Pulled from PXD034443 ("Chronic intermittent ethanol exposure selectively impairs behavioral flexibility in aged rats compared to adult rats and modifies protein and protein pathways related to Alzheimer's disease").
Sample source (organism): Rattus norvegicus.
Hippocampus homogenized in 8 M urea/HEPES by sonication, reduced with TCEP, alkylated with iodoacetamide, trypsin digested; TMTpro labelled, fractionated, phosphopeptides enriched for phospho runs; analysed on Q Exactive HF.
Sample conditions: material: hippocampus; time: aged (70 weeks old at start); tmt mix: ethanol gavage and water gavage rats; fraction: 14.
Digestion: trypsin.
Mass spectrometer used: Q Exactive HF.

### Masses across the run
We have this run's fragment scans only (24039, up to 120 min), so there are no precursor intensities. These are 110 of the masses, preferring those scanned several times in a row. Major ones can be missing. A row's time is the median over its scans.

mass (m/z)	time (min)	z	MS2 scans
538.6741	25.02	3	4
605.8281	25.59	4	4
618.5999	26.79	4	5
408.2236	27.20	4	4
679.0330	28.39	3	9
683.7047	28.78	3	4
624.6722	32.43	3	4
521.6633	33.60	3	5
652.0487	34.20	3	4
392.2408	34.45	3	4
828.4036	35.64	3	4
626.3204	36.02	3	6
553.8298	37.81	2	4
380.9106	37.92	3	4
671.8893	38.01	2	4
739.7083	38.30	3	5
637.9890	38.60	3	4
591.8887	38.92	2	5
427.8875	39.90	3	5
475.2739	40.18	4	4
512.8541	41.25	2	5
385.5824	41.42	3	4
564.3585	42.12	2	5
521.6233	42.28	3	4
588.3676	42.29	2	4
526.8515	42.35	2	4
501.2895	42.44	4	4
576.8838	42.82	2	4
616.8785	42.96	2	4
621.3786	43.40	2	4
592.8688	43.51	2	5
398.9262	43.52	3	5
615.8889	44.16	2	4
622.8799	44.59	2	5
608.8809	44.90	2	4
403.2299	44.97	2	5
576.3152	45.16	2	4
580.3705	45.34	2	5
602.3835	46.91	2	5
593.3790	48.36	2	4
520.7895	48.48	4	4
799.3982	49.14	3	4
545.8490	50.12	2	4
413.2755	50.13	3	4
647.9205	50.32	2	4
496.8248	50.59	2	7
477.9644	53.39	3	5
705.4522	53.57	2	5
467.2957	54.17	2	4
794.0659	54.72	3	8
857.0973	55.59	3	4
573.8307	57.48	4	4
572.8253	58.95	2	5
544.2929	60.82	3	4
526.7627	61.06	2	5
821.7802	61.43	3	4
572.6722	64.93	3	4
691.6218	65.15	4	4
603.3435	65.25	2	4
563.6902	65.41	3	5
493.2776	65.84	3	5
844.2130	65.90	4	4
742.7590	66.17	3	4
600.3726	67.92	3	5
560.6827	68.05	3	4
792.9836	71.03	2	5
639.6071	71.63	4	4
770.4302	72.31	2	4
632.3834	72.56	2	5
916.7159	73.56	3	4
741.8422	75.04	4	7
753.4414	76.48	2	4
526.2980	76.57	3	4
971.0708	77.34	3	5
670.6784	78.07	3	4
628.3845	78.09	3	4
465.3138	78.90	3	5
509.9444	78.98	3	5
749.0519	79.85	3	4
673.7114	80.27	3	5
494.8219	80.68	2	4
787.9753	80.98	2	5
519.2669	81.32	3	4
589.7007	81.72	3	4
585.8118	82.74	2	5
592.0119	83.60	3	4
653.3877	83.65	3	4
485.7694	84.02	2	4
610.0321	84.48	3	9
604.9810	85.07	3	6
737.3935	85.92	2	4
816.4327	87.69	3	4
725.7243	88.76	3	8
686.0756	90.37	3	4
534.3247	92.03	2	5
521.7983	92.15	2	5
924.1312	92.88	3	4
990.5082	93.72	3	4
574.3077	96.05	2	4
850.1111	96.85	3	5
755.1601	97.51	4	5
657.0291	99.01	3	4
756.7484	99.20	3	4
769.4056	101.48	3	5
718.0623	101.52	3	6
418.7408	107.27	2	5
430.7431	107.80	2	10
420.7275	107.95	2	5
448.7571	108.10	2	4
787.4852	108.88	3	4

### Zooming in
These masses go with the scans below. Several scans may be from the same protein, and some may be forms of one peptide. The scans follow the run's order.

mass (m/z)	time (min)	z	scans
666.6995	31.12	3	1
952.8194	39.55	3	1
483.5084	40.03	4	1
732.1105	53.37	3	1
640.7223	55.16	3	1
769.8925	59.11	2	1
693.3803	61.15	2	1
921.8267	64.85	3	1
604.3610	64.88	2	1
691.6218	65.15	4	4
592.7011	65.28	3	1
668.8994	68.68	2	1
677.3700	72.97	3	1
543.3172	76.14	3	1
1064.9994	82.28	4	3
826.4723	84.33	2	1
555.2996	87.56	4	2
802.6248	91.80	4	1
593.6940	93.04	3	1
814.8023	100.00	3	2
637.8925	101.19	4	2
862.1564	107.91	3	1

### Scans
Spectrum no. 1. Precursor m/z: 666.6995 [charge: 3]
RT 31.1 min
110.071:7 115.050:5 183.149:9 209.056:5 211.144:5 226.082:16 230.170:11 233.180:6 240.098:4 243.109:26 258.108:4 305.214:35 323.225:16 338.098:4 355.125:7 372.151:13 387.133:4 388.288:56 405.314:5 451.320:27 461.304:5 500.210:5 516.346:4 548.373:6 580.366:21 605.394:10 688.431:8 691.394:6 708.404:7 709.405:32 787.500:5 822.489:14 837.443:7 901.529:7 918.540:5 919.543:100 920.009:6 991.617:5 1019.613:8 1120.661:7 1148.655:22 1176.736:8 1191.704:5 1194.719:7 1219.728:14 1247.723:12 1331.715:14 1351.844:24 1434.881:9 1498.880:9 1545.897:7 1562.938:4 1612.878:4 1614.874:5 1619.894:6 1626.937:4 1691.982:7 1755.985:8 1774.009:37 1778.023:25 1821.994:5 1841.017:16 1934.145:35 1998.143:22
Ions assigned:
451.32	y1
580.37	y2
709.41	y3
822.49	y4
919.54	y5
1351.84	y6
1498.88	y7
1626.94	y8
1755.99	y9
243.11	b2
372.15	b3
500.21	b4
691.39	y3-H2O
901.53	y5-H2O
1434.88	y7-CH4SO
1562.94	y8-CH4SO
1691.98	y9-CH4SO
226.08	b2-NH3
355.13	b3-NH3
708.40	internal QM(ox)K(tmtpro)
837.44	internal EQM(ox)K(tmtpro)
305.21	tag ion
Rank 1: NQEQM(ox)K(tmtpro)PLEEK(tmtpro) (very high)

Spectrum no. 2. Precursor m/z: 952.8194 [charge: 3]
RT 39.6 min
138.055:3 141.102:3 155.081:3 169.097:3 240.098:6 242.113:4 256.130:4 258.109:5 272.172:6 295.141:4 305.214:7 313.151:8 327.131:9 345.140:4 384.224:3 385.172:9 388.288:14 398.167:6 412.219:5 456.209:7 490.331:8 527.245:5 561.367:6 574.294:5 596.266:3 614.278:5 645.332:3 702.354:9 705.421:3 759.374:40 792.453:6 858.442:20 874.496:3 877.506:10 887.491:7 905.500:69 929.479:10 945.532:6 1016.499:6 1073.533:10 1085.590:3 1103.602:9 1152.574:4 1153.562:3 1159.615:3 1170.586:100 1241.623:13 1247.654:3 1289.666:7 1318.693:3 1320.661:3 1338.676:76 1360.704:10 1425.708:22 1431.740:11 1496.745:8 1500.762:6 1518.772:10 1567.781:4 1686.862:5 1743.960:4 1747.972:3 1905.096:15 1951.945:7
Ions assigned:
272.17	y2
574.29	y5
645.33	y6
702.35	y7
759.37	y8
858.44	y9
929.48	y10
1073.53	y12
1170.59	y13
1241.62	y14
1338.68	y15
1425.71	y16
1496.75	y17
1567.78	y18
1951.95	y22
258.11	b3
345.14	b4
905.50	b7
1103.60	b9
1289.67	b11
1360.70	b12
1431.74	b13
1518.77	b14
1686.86	b16
1152.57	y13-H2O
1153.56	y13-NH3
1320.66	y15-H2O
1247.65	y25-H2O++
240.10	b3-H2O
327.13	b4-H2O
398.17	b5-H2O
887.49	b7-H2O
1085.59	b9-H2O
1500.76	b14-H2O
877.51	a7
141.10	internal PA-CO
155.08	internal PG
169.10	internal PA
242.11	internal PGS
256.13	internal PTG
295.14	internal SQP-H2O
313.15	internal SQP
385.17	internal PTGE
412.22	internal PGSAV
456.21	internal PTGEA
490.33	internal GK(tmtpro)
527.25	internal PTGEAA
561.37	internal AGK(tmtpro)
305.21	tag ion
Rank 1: (ac)-ASGSAGK(tmtpro)PTGEAASPAPGSAVGGASSQPR (very high)

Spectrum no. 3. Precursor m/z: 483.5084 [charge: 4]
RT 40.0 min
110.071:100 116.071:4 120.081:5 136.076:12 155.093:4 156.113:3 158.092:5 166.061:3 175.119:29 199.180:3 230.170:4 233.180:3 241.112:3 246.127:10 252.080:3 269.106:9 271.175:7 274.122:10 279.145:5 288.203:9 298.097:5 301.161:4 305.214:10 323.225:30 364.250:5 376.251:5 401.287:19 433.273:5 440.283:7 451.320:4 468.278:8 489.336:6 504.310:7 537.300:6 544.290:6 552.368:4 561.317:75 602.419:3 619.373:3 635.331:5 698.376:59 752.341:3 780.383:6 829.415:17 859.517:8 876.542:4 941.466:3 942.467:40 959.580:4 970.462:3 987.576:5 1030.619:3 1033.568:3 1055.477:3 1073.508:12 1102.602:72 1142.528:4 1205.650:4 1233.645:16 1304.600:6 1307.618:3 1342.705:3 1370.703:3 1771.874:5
Ions assigned: no assignments
Rank 1: unassigned

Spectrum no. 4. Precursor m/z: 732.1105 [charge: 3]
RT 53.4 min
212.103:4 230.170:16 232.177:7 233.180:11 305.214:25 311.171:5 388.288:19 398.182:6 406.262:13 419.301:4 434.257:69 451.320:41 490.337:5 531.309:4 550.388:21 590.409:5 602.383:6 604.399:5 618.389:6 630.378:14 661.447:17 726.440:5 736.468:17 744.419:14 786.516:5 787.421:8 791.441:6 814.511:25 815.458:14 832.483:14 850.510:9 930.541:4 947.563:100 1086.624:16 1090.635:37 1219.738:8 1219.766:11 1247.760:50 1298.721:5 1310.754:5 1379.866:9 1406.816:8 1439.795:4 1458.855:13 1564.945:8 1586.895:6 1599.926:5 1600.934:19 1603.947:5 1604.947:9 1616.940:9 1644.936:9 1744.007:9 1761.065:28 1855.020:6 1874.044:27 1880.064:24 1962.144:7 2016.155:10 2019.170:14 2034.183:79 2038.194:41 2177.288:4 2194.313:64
Ions assigned:
451.32	y1
550.39	y2
736.47	y3
850.51	y4
947.56	y5
1379.87	y6
1564.95	y8
1761.07	y10
434.26	b1
531.31	b2
630.38	b3
744.42	b4
815.46	b5
1247.76	b6
1458.86	b8
1644.94	b9
1744.01	b10
930.54	y5-NH3
406.26	a1
602.38	a3
1219.77	a6
1616.94	a9
726.44	p-NH3+++
2194.31	p
212.10	internal PN
311.17	internal PVN
398.18	internal PNW
618.39	internal NAK(tmtpro)
814.51	internal PVNAK(tmtpro)
305.21	tag ion
Rank 1: (tmtpro)-EPVNAK(tmtpro)PNWVK(tmtpro) (very high)

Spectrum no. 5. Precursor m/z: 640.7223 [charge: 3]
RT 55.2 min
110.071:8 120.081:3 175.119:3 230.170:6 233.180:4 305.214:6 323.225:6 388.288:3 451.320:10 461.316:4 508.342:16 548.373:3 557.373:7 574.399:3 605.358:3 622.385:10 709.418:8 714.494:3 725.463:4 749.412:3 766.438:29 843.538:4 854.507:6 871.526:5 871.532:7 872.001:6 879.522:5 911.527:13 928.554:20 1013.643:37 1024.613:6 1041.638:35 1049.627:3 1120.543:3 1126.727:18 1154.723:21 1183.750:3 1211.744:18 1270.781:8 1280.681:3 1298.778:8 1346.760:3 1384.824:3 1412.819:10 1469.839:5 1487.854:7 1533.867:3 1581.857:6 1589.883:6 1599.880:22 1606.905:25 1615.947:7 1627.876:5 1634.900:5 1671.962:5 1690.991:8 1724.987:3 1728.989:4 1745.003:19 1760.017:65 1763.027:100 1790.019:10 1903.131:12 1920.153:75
Ions assigned:
451.32	y1
508.34	y2
622.39	y3
709.42	y4
766.44	y5
879.52	y6
1049.63	y8
1346.76	y11
461.32	b1
574.40	b2
871.53	b5
928.55	b6
1041.64	b7
1154.72	b8
1211.74	b9
1298.78	b10
1412.82	b11
1469.84	b12
605.36	y3-NH3
749.41	y5-NH3
557.37	b2-NH3
725.46	b4-NH3
854.51	b5-NH3
911.53	b6-NH3
1024.61	b7-NH3
843.54	a5
1013.64	a7
1126.73	a8
1183.75	a9
1270.78	a10
1384.82	a11
1920.15	p
305.21	tag ion
Rank 1: (tmtpro)-RLPAEGLLGSNGK(tmtpro) (very high)

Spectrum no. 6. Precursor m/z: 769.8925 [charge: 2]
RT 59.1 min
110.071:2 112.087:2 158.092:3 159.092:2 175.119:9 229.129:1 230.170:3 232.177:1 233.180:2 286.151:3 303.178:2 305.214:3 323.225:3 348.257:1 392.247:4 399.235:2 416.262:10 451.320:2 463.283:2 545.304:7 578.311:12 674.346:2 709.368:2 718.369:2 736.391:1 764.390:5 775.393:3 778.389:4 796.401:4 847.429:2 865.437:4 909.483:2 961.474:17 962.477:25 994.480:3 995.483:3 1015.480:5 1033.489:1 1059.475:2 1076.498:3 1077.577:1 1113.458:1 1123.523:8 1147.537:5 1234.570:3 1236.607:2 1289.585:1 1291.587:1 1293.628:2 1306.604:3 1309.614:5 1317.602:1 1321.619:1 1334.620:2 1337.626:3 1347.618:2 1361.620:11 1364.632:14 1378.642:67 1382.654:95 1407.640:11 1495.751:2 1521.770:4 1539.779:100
Ions assigned:
175.12	y1
303.18	y3
416.26	y4
545.30	y5
674.35	y6
775.39	y7
961.47	y8
1076.50	y9
1147.54	y10
392.25	b1
463.28	b2
578.31	b3
764.39	b4
865.44	b5
994.48	b6
1123.52	b7
1236.61	b8
1293.63	b9
158.09	y1-NH3
229.13	y2-NH3
286.15	y3-NH3
399.24	y4-NH3
1059.48	y9-NH3
847.43	b5-H2O
736.39	a4
112.09	imm. R-NH3
159.09	imm. W
305.21	tag ion
995.48	b6 iso1
Rank 1: (tmtpro)-SADWTEELGAR (very high)

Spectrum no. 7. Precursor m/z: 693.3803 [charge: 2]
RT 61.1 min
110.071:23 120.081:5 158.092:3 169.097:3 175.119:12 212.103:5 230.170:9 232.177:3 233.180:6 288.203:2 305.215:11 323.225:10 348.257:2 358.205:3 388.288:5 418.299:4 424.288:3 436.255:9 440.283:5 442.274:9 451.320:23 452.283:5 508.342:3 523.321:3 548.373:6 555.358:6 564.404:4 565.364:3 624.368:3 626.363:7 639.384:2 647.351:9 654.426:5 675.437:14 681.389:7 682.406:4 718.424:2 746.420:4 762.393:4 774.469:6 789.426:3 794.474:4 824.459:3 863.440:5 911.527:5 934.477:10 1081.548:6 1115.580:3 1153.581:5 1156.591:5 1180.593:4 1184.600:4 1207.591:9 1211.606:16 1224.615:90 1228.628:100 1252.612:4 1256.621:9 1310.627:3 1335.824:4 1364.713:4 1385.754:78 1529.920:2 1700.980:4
Ions assigned:
175.12	y1
288.20	y2
762.39	y7
863.44	y8
934.48	y9
452.28	b1
523.32	b2
624.37	b3
681.39	b4
794.47	b5
158.09	y1-NH3
358.21	y3-NH3
424.29	a1
1385.75	p
120.08	imm. F
305.22	tag ion
Rank 1: (tmtpro)-FATGLGC(cam)SLR (high)

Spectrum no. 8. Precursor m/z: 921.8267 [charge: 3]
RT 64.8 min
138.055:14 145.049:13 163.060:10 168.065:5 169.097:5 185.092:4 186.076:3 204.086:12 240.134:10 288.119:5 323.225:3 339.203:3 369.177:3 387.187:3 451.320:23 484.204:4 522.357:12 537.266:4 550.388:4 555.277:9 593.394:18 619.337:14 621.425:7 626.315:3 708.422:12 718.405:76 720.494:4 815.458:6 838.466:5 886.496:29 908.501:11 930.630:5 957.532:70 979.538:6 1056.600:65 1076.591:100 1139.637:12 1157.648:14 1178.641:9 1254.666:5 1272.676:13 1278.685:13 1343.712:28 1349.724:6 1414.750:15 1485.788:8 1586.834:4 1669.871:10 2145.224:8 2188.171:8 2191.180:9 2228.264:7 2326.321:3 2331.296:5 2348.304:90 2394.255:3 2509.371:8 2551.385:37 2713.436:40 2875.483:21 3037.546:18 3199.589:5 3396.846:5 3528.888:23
Ions assigned:
451.32	y1
522.36	y2
593.39	y3
708.42	y4
908.50	y6
979.54	y7
1076.59	y8
1278.69	y10
1349.72	y11
619.34	b3
718.41	b4
815.46	b5
886.50	b6
957.53	b7
1056.60	b8
1157.65	b9
1272.68	b10
1343.71	b11
1414.75	b12
1485.79	b13
1586.83	b14
1139.64	b9-H2O
1254.67	b10-H2O
1669.87	b15-H2O
169.10	internal PA
240.13	internal PAA
288.12	internal TDA
339.20	internal VPAA
369.18	internal PAAE
387.19	internal AVTD
484.20	internal PAAED
555.28	internal PAAVTD
Rank 1: (tmtpro)-QADVPAAVTDAAATTPAAEDAAK(tmtpro) (very high)

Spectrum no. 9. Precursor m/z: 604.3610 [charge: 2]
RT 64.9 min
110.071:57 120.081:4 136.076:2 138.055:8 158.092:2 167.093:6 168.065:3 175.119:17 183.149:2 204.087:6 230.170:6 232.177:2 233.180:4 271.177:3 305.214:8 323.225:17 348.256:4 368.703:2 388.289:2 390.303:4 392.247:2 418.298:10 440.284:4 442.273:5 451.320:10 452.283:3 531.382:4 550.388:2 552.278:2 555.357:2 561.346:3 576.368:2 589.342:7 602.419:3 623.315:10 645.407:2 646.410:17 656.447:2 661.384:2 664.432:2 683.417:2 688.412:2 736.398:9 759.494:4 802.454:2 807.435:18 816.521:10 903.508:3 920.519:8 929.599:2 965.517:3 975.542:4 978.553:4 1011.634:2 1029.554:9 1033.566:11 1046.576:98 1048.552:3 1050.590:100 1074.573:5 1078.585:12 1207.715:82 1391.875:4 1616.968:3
Ions assigned:
175.12	y1
656.45	y6
392.25	b1
552.28	b2
623.32	b3
736.40	b4
807.44	b5
920.52	b6
158.09	y1-NH3
271.18	y2-NH3
1207.72	p
305.21	tag ion
Rank 1: (tmtpro)-SC(cam)ALALLR (high)

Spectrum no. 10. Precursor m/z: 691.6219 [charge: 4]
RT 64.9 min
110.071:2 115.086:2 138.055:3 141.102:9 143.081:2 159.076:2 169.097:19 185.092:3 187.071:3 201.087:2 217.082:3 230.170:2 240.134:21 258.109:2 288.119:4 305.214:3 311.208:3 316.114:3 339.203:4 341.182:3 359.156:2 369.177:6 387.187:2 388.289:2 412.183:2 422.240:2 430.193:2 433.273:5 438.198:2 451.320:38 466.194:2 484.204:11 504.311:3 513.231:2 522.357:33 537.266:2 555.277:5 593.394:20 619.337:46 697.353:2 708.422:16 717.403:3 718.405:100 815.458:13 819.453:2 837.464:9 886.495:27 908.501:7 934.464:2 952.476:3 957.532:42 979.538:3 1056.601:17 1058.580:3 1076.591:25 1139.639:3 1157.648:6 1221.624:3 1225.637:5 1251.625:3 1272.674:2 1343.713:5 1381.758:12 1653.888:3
Same neutral mass as scan 8, at another charge and at about the same time. Shared peaks include scan 8's b11, y1, y2, y3, y4, y6, y7 and y8.
Ions assigned:
451.32	y1
522.36	y2
593.39	y3
708.42	y4
837.46	y5
908.50	y6
979.54	y7
1076.59	y8
433.27	b1
504.31	b2
619.34	b3
718.41	b4
815.46	b5
886.50	b6
957.53	b7
1056.60	b8
1157.65	b9
1272.67	b10
1343.71	b11
819.45	y5-H2O
1058.58	y8-H2O
1139.64	b9-H2O
115.09	internal AA-CO
141.10	internal PA-CO
143.08	internal AA
159.08	internal AD-CO
169.10	internal PA
187.07	internal AD
201.09	internal AE
217.08	internal TD
240.13	internal PAA
258.11	internal DAA
288.12	internal TDA
316.11	internal AED
339.20	internal VPAA
341.18	internal TPAA
359.16	internal TDAA
369.18	internal PAAE
387.19	internal AVTD
484.20	internal PAAED
555.28	internal PAAVTD
305.21	tag ion
Rank 1: (tmtpro)-QADVPAAVTDAAATTPAAEDAAK(tmtpro) (very high)

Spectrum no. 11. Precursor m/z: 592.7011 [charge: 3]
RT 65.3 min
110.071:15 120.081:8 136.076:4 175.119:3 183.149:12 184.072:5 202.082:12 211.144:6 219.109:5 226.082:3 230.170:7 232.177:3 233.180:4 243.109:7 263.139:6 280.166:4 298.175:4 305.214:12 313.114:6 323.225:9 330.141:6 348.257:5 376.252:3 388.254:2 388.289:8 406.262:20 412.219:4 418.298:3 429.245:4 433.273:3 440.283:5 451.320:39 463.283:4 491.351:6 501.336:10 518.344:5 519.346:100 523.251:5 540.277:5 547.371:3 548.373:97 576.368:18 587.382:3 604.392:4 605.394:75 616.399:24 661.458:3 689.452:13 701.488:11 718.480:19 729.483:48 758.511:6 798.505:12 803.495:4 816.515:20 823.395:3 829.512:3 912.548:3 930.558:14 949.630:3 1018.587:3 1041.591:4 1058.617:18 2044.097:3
Ions assigned:
451.32	y1
548.37	y2
661.46	y3
758.51	y4
376.25	b1
463.28	b2
576.37	b3
689.45	b4
803.50	b5
1018.59	b7
348.26	a1
330.14	internal NSQ
305.21	tag ion
Rank 1: (tmtpro)-ASLINSQPLPK(tmtpro) (very high)

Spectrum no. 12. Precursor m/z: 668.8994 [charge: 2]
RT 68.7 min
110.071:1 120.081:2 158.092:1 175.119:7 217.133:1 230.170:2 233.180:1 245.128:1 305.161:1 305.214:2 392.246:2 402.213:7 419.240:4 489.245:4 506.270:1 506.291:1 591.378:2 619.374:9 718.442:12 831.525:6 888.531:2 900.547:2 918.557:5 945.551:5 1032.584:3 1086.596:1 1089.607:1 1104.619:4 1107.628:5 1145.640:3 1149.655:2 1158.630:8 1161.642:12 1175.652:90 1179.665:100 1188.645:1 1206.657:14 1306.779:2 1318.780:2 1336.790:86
Ions assigned:
175.12	y1
419.24	y3
506.27	y4
888.53	y8
945.55	y9
392.25	b1
506.29	b3
619.37	b4
718.44	b5
831.53	b6
918.56	b7
158.09	y1-NH3
305.16	y2-NH3
402.21	y3-NH3
489.25	y4-NH3
900.55	b7-H2O
591.38	a4
1336.79	p
120.08	imm. F
305.21	tag ion
Rank 1: (tmtpro)-SGGIVISPFR (very high)

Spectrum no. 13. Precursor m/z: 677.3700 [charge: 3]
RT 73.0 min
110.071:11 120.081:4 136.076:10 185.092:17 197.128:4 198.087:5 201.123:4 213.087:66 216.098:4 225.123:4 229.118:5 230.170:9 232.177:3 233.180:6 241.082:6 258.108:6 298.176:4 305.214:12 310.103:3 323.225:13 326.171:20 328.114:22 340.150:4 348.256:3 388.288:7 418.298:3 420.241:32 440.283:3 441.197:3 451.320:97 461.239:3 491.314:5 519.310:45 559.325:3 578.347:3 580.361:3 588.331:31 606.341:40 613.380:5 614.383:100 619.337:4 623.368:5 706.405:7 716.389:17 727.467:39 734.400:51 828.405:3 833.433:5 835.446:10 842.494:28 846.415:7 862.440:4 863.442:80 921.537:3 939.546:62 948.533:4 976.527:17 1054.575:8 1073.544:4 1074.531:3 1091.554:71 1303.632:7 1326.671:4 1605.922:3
Ions assigned:
451.32	y1
614.38	y2
727.47	y3
842.49	y4
939.55	y5
1054.58	y6
420.24	b1
519.31	b2
606.34	b3
734.40	b4
863.44	b5
976.53	b6
1091.55	b7
1303.63	b9
921.54	y5-H2O
588.33	b3-H2O
716.39	b4-H2O
846.42	b5-NH3
1073.54	b7-H2O
1074.53	b7-NH3
491.31	a2
578.35	a3
706.41	a4
835.45	a5
948.53	a6
185.09	internal DP-CO
198.09	internal SQ-H2O
201.12	internal LD-CO
213.09	internal DP
216.10	internal SQ
229.12	internal LD
258.11	internal QE
326.17	internal LDP
328.11	internal DPD
441.20	internal LDPD
136.08	imm. Y
305.21	tag ion
Rank 1: (tmtpro)-DVSQELDPDLYK(tmtpro) (very high)

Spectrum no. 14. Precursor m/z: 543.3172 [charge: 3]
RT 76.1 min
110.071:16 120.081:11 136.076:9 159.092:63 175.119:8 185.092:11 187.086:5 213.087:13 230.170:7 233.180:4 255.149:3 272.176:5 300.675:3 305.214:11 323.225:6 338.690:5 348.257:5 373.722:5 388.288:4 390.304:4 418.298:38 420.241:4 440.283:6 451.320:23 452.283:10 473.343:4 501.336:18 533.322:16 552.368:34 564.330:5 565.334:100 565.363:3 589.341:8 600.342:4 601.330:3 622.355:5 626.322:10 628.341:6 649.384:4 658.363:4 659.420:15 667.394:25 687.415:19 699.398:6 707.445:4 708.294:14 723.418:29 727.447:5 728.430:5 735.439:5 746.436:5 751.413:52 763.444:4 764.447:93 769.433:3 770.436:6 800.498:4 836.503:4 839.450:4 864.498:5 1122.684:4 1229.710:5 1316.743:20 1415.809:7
Ions assigned:
451.32	y1
552.37	y2
667.39	y3
764.45	y4
418.30	b1
565.33	b2
751.41	b3
864.50	b4
649.38	y3-H2O
746.44	y4-H2O
373.72	y4-H2O++
501.34	b2-CH4SO
687.42	b3-CH4SO
800.50	b4-CH4SO
390.30	a1
723.42	a3
836.50	a4
185.09	internal PD-CO
213.09	internal PD
159.09	imm. W
305.21	tag ion
Rank 1: (tmtpro)-LM(ox)WIPDTK(tmtpro) (very high)

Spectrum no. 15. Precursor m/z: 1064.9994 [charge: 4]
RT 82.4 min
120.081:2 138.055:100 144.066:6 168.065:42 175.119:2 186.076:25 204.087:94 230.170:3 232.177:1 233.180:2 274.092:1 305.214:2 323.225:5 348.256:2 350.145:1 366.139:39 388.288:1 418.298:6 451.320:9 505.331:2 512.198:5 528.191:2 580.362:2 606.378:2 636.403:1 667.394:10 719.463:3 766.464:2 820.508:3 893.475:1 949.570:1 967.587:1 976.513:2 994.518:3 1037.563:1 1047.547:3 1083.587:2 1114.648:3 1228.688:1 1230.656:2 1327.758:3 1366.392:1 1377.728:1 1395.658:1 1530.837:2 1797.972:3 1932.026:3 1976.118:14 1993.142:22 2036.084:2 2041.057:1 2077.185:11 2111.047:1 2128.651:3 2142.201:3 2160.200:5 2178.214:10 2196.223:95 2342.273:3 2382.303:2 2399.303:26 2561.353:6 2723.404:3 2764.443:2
Ions assigned: no assignments
Rank 1: unknown

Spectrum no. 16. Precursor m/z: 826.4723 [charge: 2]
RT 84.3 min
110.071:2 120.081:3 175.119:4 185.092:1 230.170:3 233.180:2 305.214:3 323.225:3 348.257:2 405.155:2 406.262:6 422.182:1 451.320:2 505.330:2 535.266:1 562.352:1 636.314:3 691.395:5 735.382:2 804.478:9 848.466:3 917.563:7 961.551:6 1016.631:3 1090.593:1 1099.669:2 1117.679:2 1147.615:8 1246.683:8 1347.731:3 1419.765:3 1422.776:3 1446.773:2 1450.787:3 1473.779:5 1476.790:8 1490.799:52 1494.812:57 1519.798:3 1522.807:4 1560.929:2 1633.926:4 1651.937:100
Ions assigned:
175.12	y1
422.18	y3
535.27	y4
636.31	y5
735.38	y6
848.47	y7
961.55	y8
1090.59	y9
1147.62	y10
1246.68	y11
406.26	b1
505.33	b2
562.35	b3
691.40	b4
804.48	b5
917.56	b6
1016.63	b7
1117.68	b8
405.16	y3-NH3
1099.67	b8-H2O
1651.94	p
305.21	tag ion
Rank 1: (tmtpro)-TVGELLVTIC(cam)SR (very high)

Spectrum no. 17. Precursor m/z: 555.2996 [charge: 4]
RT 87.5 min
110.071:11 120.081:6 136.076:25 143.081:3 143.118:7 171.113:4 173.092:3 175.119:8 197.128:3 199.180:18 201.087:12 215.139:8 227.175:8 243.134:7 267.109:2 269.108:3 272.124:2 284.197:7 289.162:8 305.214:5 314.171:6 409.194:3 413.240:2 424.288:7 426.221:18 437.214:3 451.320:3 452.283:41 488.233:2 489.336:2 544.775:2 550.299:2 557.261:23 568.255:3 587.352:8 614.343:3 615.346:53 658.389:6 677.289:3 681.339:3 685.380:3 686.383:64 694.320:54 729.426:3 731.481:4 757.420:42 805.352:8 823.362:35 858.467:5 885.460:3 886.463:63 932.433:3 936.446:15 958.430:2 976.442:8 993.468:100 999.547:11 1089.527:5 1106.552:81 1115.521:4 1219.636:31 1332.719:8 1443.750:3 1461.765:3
Ions assigned:
175.12	y1
289.16	y2
426.22	y3
557.26	y4
694.32	y5
823.36	y6
936.45	y7
993.47	y8
1106.55	y9
1219.64	y10
1332.72	y11
1461.77	y12
452.28	b1
615.35	b2
686.38	b3
757.42	b4
886.46	b5
999.55	b6
409.19	y3-NH3
677.29	y5-NH3
805.35	y6-H2O
976.44	y8-NH3
488.23	y8-H2O++
1089.53	y9-NH3
544.78	y9-H2O++
1443.75	y12-H2O
424.29	a1
587.35	a2
658.39	a3
729.43	a4
858.47	a5
143.08	internal AA
143.12	internal LG-CO
171.11	internal LG
173.09	internal AE-CO
199.18	internal II-CO
201.09	internal AE
215.14	internal EI-CO
227.18	internal II
243.13	internal EI
267.11	internal EH
269.11	internal HM
272.12	internal AAE
284.20	internal ILG
314.17	internal AEI
413.24	internal LGLE
437.21	internal GLEH
110.07	imm. H
120.08	imm. F
136.08	imm. Y
305.21	tag ion
Rank 1: (tmtpro)-FYAAEIILGLEHMHNR (very high)

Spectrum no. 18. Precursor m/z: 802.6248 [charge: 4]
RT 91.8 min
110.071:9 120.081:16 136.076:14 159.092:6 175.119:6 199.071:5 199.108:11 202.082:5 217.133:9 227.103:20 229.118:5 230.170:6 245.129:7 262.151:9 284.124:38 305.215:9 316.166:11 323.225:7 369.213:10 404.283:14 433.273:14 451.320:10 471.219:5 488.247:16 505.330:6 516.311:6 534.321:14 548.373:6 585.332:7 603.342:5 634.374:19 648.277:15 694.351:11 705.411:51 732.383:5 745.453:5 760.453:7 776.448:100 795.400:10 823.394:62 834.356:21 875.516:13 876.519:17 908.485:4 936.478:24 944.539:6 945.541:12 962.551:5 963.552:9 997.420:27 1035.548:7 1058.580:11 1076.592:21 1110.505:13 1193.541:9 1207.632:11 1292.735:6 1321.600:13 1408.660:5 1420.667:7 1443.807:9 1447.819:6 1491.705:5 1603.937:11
Ions assigned:
175.12	y1
262.15	y2
488.25	y4
648.28	y5
834.36	y6
997.42	y7
1110.51	y8
433.27	b1
534.32	b2
694.35	b3
823.39	b4
936.48	b5
1035.55	b6
1408.66	b9
471.22	y4-NH3
1193.54	y9-CH4SO
1321.60	y10-CH4SO
1420.67	y11-CH4SO
1491.71	y12-CH4SO
516.31	b2-H2O
795.40	a4
908.49	a5
316.17	internal PFA
120.08	imm. F
136.08	imm. Y
159.09	imm. W
305.22	tag ion
Rank 1: (tmtpro)-QTC(cam)EIVEEDPFAVQM(ox)IYWC(cam)PESR (very high)

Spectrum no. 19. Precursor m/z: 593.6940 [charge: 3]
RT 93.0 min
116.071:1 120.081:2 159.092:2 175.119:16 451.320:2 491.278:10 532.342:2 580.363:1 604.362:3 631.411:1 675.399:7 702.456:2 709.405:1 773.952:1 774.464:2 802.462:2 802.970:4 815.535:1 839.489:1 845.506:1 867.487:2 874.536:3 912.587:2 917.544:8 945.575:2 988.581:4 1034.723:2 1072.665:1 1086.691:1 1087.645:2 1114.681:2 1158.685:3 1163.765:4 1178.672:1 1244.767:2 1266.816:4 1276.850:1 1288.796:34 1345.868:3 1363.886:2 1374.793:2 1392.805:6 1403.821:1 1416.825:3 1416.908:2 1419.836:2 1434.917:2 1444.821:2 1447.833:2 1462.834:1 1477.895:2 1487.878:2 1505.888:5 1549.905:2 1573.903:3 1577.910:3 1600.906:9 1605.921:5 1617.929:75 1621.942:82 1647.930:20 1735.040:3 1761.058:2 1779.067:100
Ions assigned: no assignments
Rank 1: unassigned

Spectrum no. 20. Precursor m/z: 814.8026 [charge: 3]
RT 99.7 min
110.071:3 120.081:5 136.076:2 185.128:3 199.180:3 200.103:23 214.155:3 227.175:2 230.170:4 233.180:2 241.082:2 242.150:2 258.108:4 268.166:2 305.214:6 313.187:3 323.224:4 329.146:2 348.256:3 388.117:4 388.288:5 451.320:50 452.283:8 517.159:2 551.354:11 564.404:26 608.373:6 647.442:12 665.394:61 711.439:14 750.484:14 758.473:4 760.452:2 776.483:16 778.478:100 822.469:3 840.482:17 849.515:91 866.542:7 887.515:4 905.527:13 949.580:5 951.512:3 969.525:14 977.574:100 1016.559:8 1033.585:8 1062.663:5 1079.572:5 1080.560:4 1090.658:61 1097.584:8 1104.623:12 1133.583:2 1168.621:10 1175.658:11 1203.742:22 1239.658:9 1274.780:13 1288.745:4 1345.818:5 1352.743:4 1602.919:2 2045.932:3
Ions assigned:
451.32	y1
564.40	y2
711.44	y3
840.48	y4
969.53	y5
1097.58	y6
1168.62	y7
1239.66	y8
1352.74	y9
452.28	b1
551.35	b2
608.37	b3
665.39	b4
778.48	b5
849.52	b6
977.57	b7
1090.66	b8
1203.74	b9
1274.78	b10
1345.82	b11
1602.92	b13
647.44	y3-CH4SO
776.48	y4-CH4SO
822.47	y4-H2O
905.53	y5-CH4SO
951.51	y5-H2O
1033.59	y6-CH4SO
1079.57	y6-H2O
1080.56	y6-NH3
1104.62	y7-CH4SO
1175.66	y8-CH4SO
1288.75	y9-CH4SO
750.48	a5
949.58	a7
1062.66	a8
185.13	internal IA
199.18	internal II-CO
200.10	internal AQ
214.16	internal QI-CO
227.18	internal II
242.15	internal QI
258.11	internal QE
313.19	internal IAQ
329.15	internal AQE
120.08	imm. F
305.21	tag ion
Rank 1: (tmtpro)-FVGGIAQIIAAQEEM(ox)LK(tmtpro) (very high)

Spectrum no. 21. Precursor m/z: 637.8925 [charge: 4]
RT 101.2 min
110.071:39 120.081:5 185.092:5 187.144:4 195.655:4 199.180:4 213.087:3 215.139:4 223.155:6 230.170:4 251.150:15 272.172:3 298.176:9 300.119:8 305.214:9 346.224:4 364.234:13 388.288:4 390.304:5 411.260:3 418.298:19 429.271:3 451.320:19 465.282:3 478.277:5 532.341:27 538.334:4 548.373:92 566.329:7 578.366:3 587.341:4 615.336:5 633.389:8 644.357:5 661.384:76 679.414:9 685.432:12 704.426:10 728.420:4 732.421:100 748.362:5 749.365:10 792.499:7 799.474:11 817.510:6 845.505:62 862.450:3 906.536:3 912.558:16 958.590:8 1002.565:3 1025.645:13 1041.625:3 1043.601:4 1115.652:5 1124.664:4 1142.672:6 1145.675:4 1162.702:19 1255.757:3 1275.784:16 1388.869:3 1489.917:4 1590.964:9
Ions assigned:
451.32	y1
548.37	y2
685.43	y3
799.47	y4
912.56	y5
1025.65	y6
1162.70	y7
1275.78	y8
1388.87	y9
1489.92	y10
1590.96	y11
418.30	b1
532.34	b2
661.38	b3
732.42	b4
845.51	b5
958.59	b6
1145.68	y7-NH3
644.36	b3-NH3
1041.63	b7-H2O
1142.67	b8-H2O
1255.76	b9-H2O
390.30	a1
704.43	a4
817.51	a5
633.39	p-H2O++++
187.14	internal IT-CO
215.14	internal IT
223.16	internal LH-CO
251.15	internal LH
364.23	internal ILH
429.27	internal LITT
465.28	internal TILH
478.28	internal HLLN
110.07	imm. H
305.21	tag ion
Rank 1: (tmtpro)-INEALITTILHLLNHPK(tmtpro) (very high)

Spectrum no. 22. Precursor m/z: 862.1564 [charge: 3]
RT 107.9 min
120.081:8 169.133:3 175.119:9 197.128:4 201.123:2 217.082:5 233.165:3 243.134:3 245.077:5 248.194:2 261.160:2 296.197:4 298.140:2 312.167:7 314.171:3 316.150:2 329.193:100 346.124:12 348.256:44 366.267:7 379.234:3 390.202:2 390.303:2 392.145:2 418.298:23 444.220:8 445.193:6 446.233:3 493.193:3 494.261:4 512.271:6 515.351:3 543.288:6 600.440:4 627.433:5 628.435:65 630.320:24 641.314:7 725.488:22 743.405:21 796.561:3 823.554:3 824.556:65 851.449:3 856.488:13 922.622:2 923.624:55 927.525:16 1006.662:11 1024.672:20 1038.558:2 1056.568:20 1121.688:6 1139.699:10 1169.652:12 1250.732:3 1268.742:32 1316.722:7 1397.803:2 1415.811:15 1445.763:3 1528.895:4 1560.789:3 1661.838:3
Ions assigned:
175.12	y1
329.19	y3
444.22	y4
543.29	y5
630.32	y6
743.41	y7
856.49	y8
927.53	y9
1056.57	y10
1169.65	y11
1316.72	y12
1445.76	y13
1560.79	y14
1661.84	y15
418.30	b1
515.35	b2
628.44	b3
725.49	b4
824.56	b5
923.62	b6
1024.67	b7
1139.70	b8
1268.74	b9
1415.81	b10
1528.90	b11
312.17	y3-NH3
1038.56	y10-H2O
1006.66	b7-H2O
1121.69	b8-H2O
1250.73	b9-H2O
1397.80	b10-H2O
390.30	a1
600.44	a3
796.56	a5
169.13	internal PV-CO
197.13	internal PV
201.12	internal VT
217.08	internal TD
233.17	internal FI-CO
243.13	internal IE
245.08	internal DE
261.16	internal FI
296.20	internal PVV
298.14	internal VTD-H2O
314.17	internal IEA
316.15	internal VTD
346.12	internal TDE
390.20	internal EFI
392.15	internal DEF
445.19	internal VTDE
493.19	internal TDEF
512.27	internal PVVTD
641.31	internal PVVTDE
120.08	imm. F
Rank 1: (tmtpro)-LPLPVVTDEFIEALLSVDPGR (very high)

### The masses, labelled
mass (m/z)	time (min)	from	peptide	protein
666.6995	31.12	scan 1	NQEQM(ox)K(tmtpro)PLEEK(tmtpro)	Psmc1
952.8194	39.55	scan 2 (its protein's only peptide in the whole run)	(ac)-ASGSAGK(tmtpro)PTGEAASPAPGSAVGGASSQPR	Tlnrd1 (rests on one peptide)
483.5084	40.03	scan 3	not assigned	-
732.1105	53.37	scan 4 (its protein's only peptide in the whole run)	(tmtpro)-EPVNAK(tmtpro)PNWVK(tmtpro)	Ndufc1 (rests on one peptide)
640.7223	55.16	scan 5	(tmtpro)-RLPAEGLLGSNGK(tmtpro)	Sh2d5
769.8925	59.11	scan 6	(tmtpro)-SADWTEELGAR	Fmn2
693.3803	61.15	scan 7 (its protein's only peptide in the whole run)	(tmtpro)-FATGLGC(cam)SLR	Hdac5 (rests on one peptide)
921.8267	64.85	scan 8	(tmtpro)-QADVPAAVTDAAATTPAAEDAAK(tmtpro)	Gap43
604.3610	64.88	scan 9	(tmtpro)-SC(cam)ALALLR	Sh2d5
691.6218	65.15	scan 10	(tmtpro)-QADVPAAVTDAAATTPAAEDAAK(tmtpro)	Gap43
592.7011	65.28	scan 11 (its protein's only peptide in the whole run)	(tmtpro)-ASLINSQPLPK(tmtpro)	Ranbp17 (rests on one peptide)
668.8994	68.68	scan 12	(tmtpro)-SGGIVISPFR	Ccdc6
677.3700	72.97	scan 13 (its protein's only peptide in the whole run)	(tmtpro)-DVSQELDPDLYK(tmtpro)	Ica1 (rests on one peptide)
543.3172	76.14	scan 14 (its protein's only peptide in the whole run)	(tmtpro)-LM(ox)WIPDTK(tmtpro)	Dcaf7 (rests on one peptide)
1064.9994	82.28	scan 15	not assigned	-
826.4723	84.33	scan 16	(tmtpro)-TVGELLVTIC(cam)SR	Tln2
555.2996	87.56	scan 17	(tmtpro)-FYAAEIILGLEHMHNR	Grk2
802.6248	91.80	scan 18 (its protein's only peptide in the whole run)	(tmtpro)-QTC(cam)EIVEEDPFAVQM(ox)IYWC(cam)PESR	Stxbp5l (rests on one peptide)
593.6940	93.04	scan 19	not assigned	-
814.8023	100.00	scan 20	(tmtpro)-FVGGIAQIIAAQEEM(ox)LK(tmtpro)	Tln2
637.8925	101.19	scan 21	(tmtpro)-INEALITTILHLLNHPK(tmtpro)	Rictor
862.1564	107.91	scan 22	(tmtpro)-LPLPVVTDEFIEALLSVDPGR	Rictor

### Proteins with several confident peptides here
- Scans 5 and 9: 2 peptides of SH2 domain containing 5 (Sh2d5, A0A096MJD8). These scans cover residues 259-271 and 366-373 of its 485 residues.
- Scans 16 and 20: 2 peptides of Talin 2 (Tln2, D3ZA84). These scans cover residues 111-122 and 2511-2527 of its 2559 residues.
- Scans 21 and 22: 2 peptides of RPTOR independent companion of MTOR, complex 2 (Rictor, A0A8I5ZNG4). These scans cover residues 223-239 and 337-357 of its 1733 residues.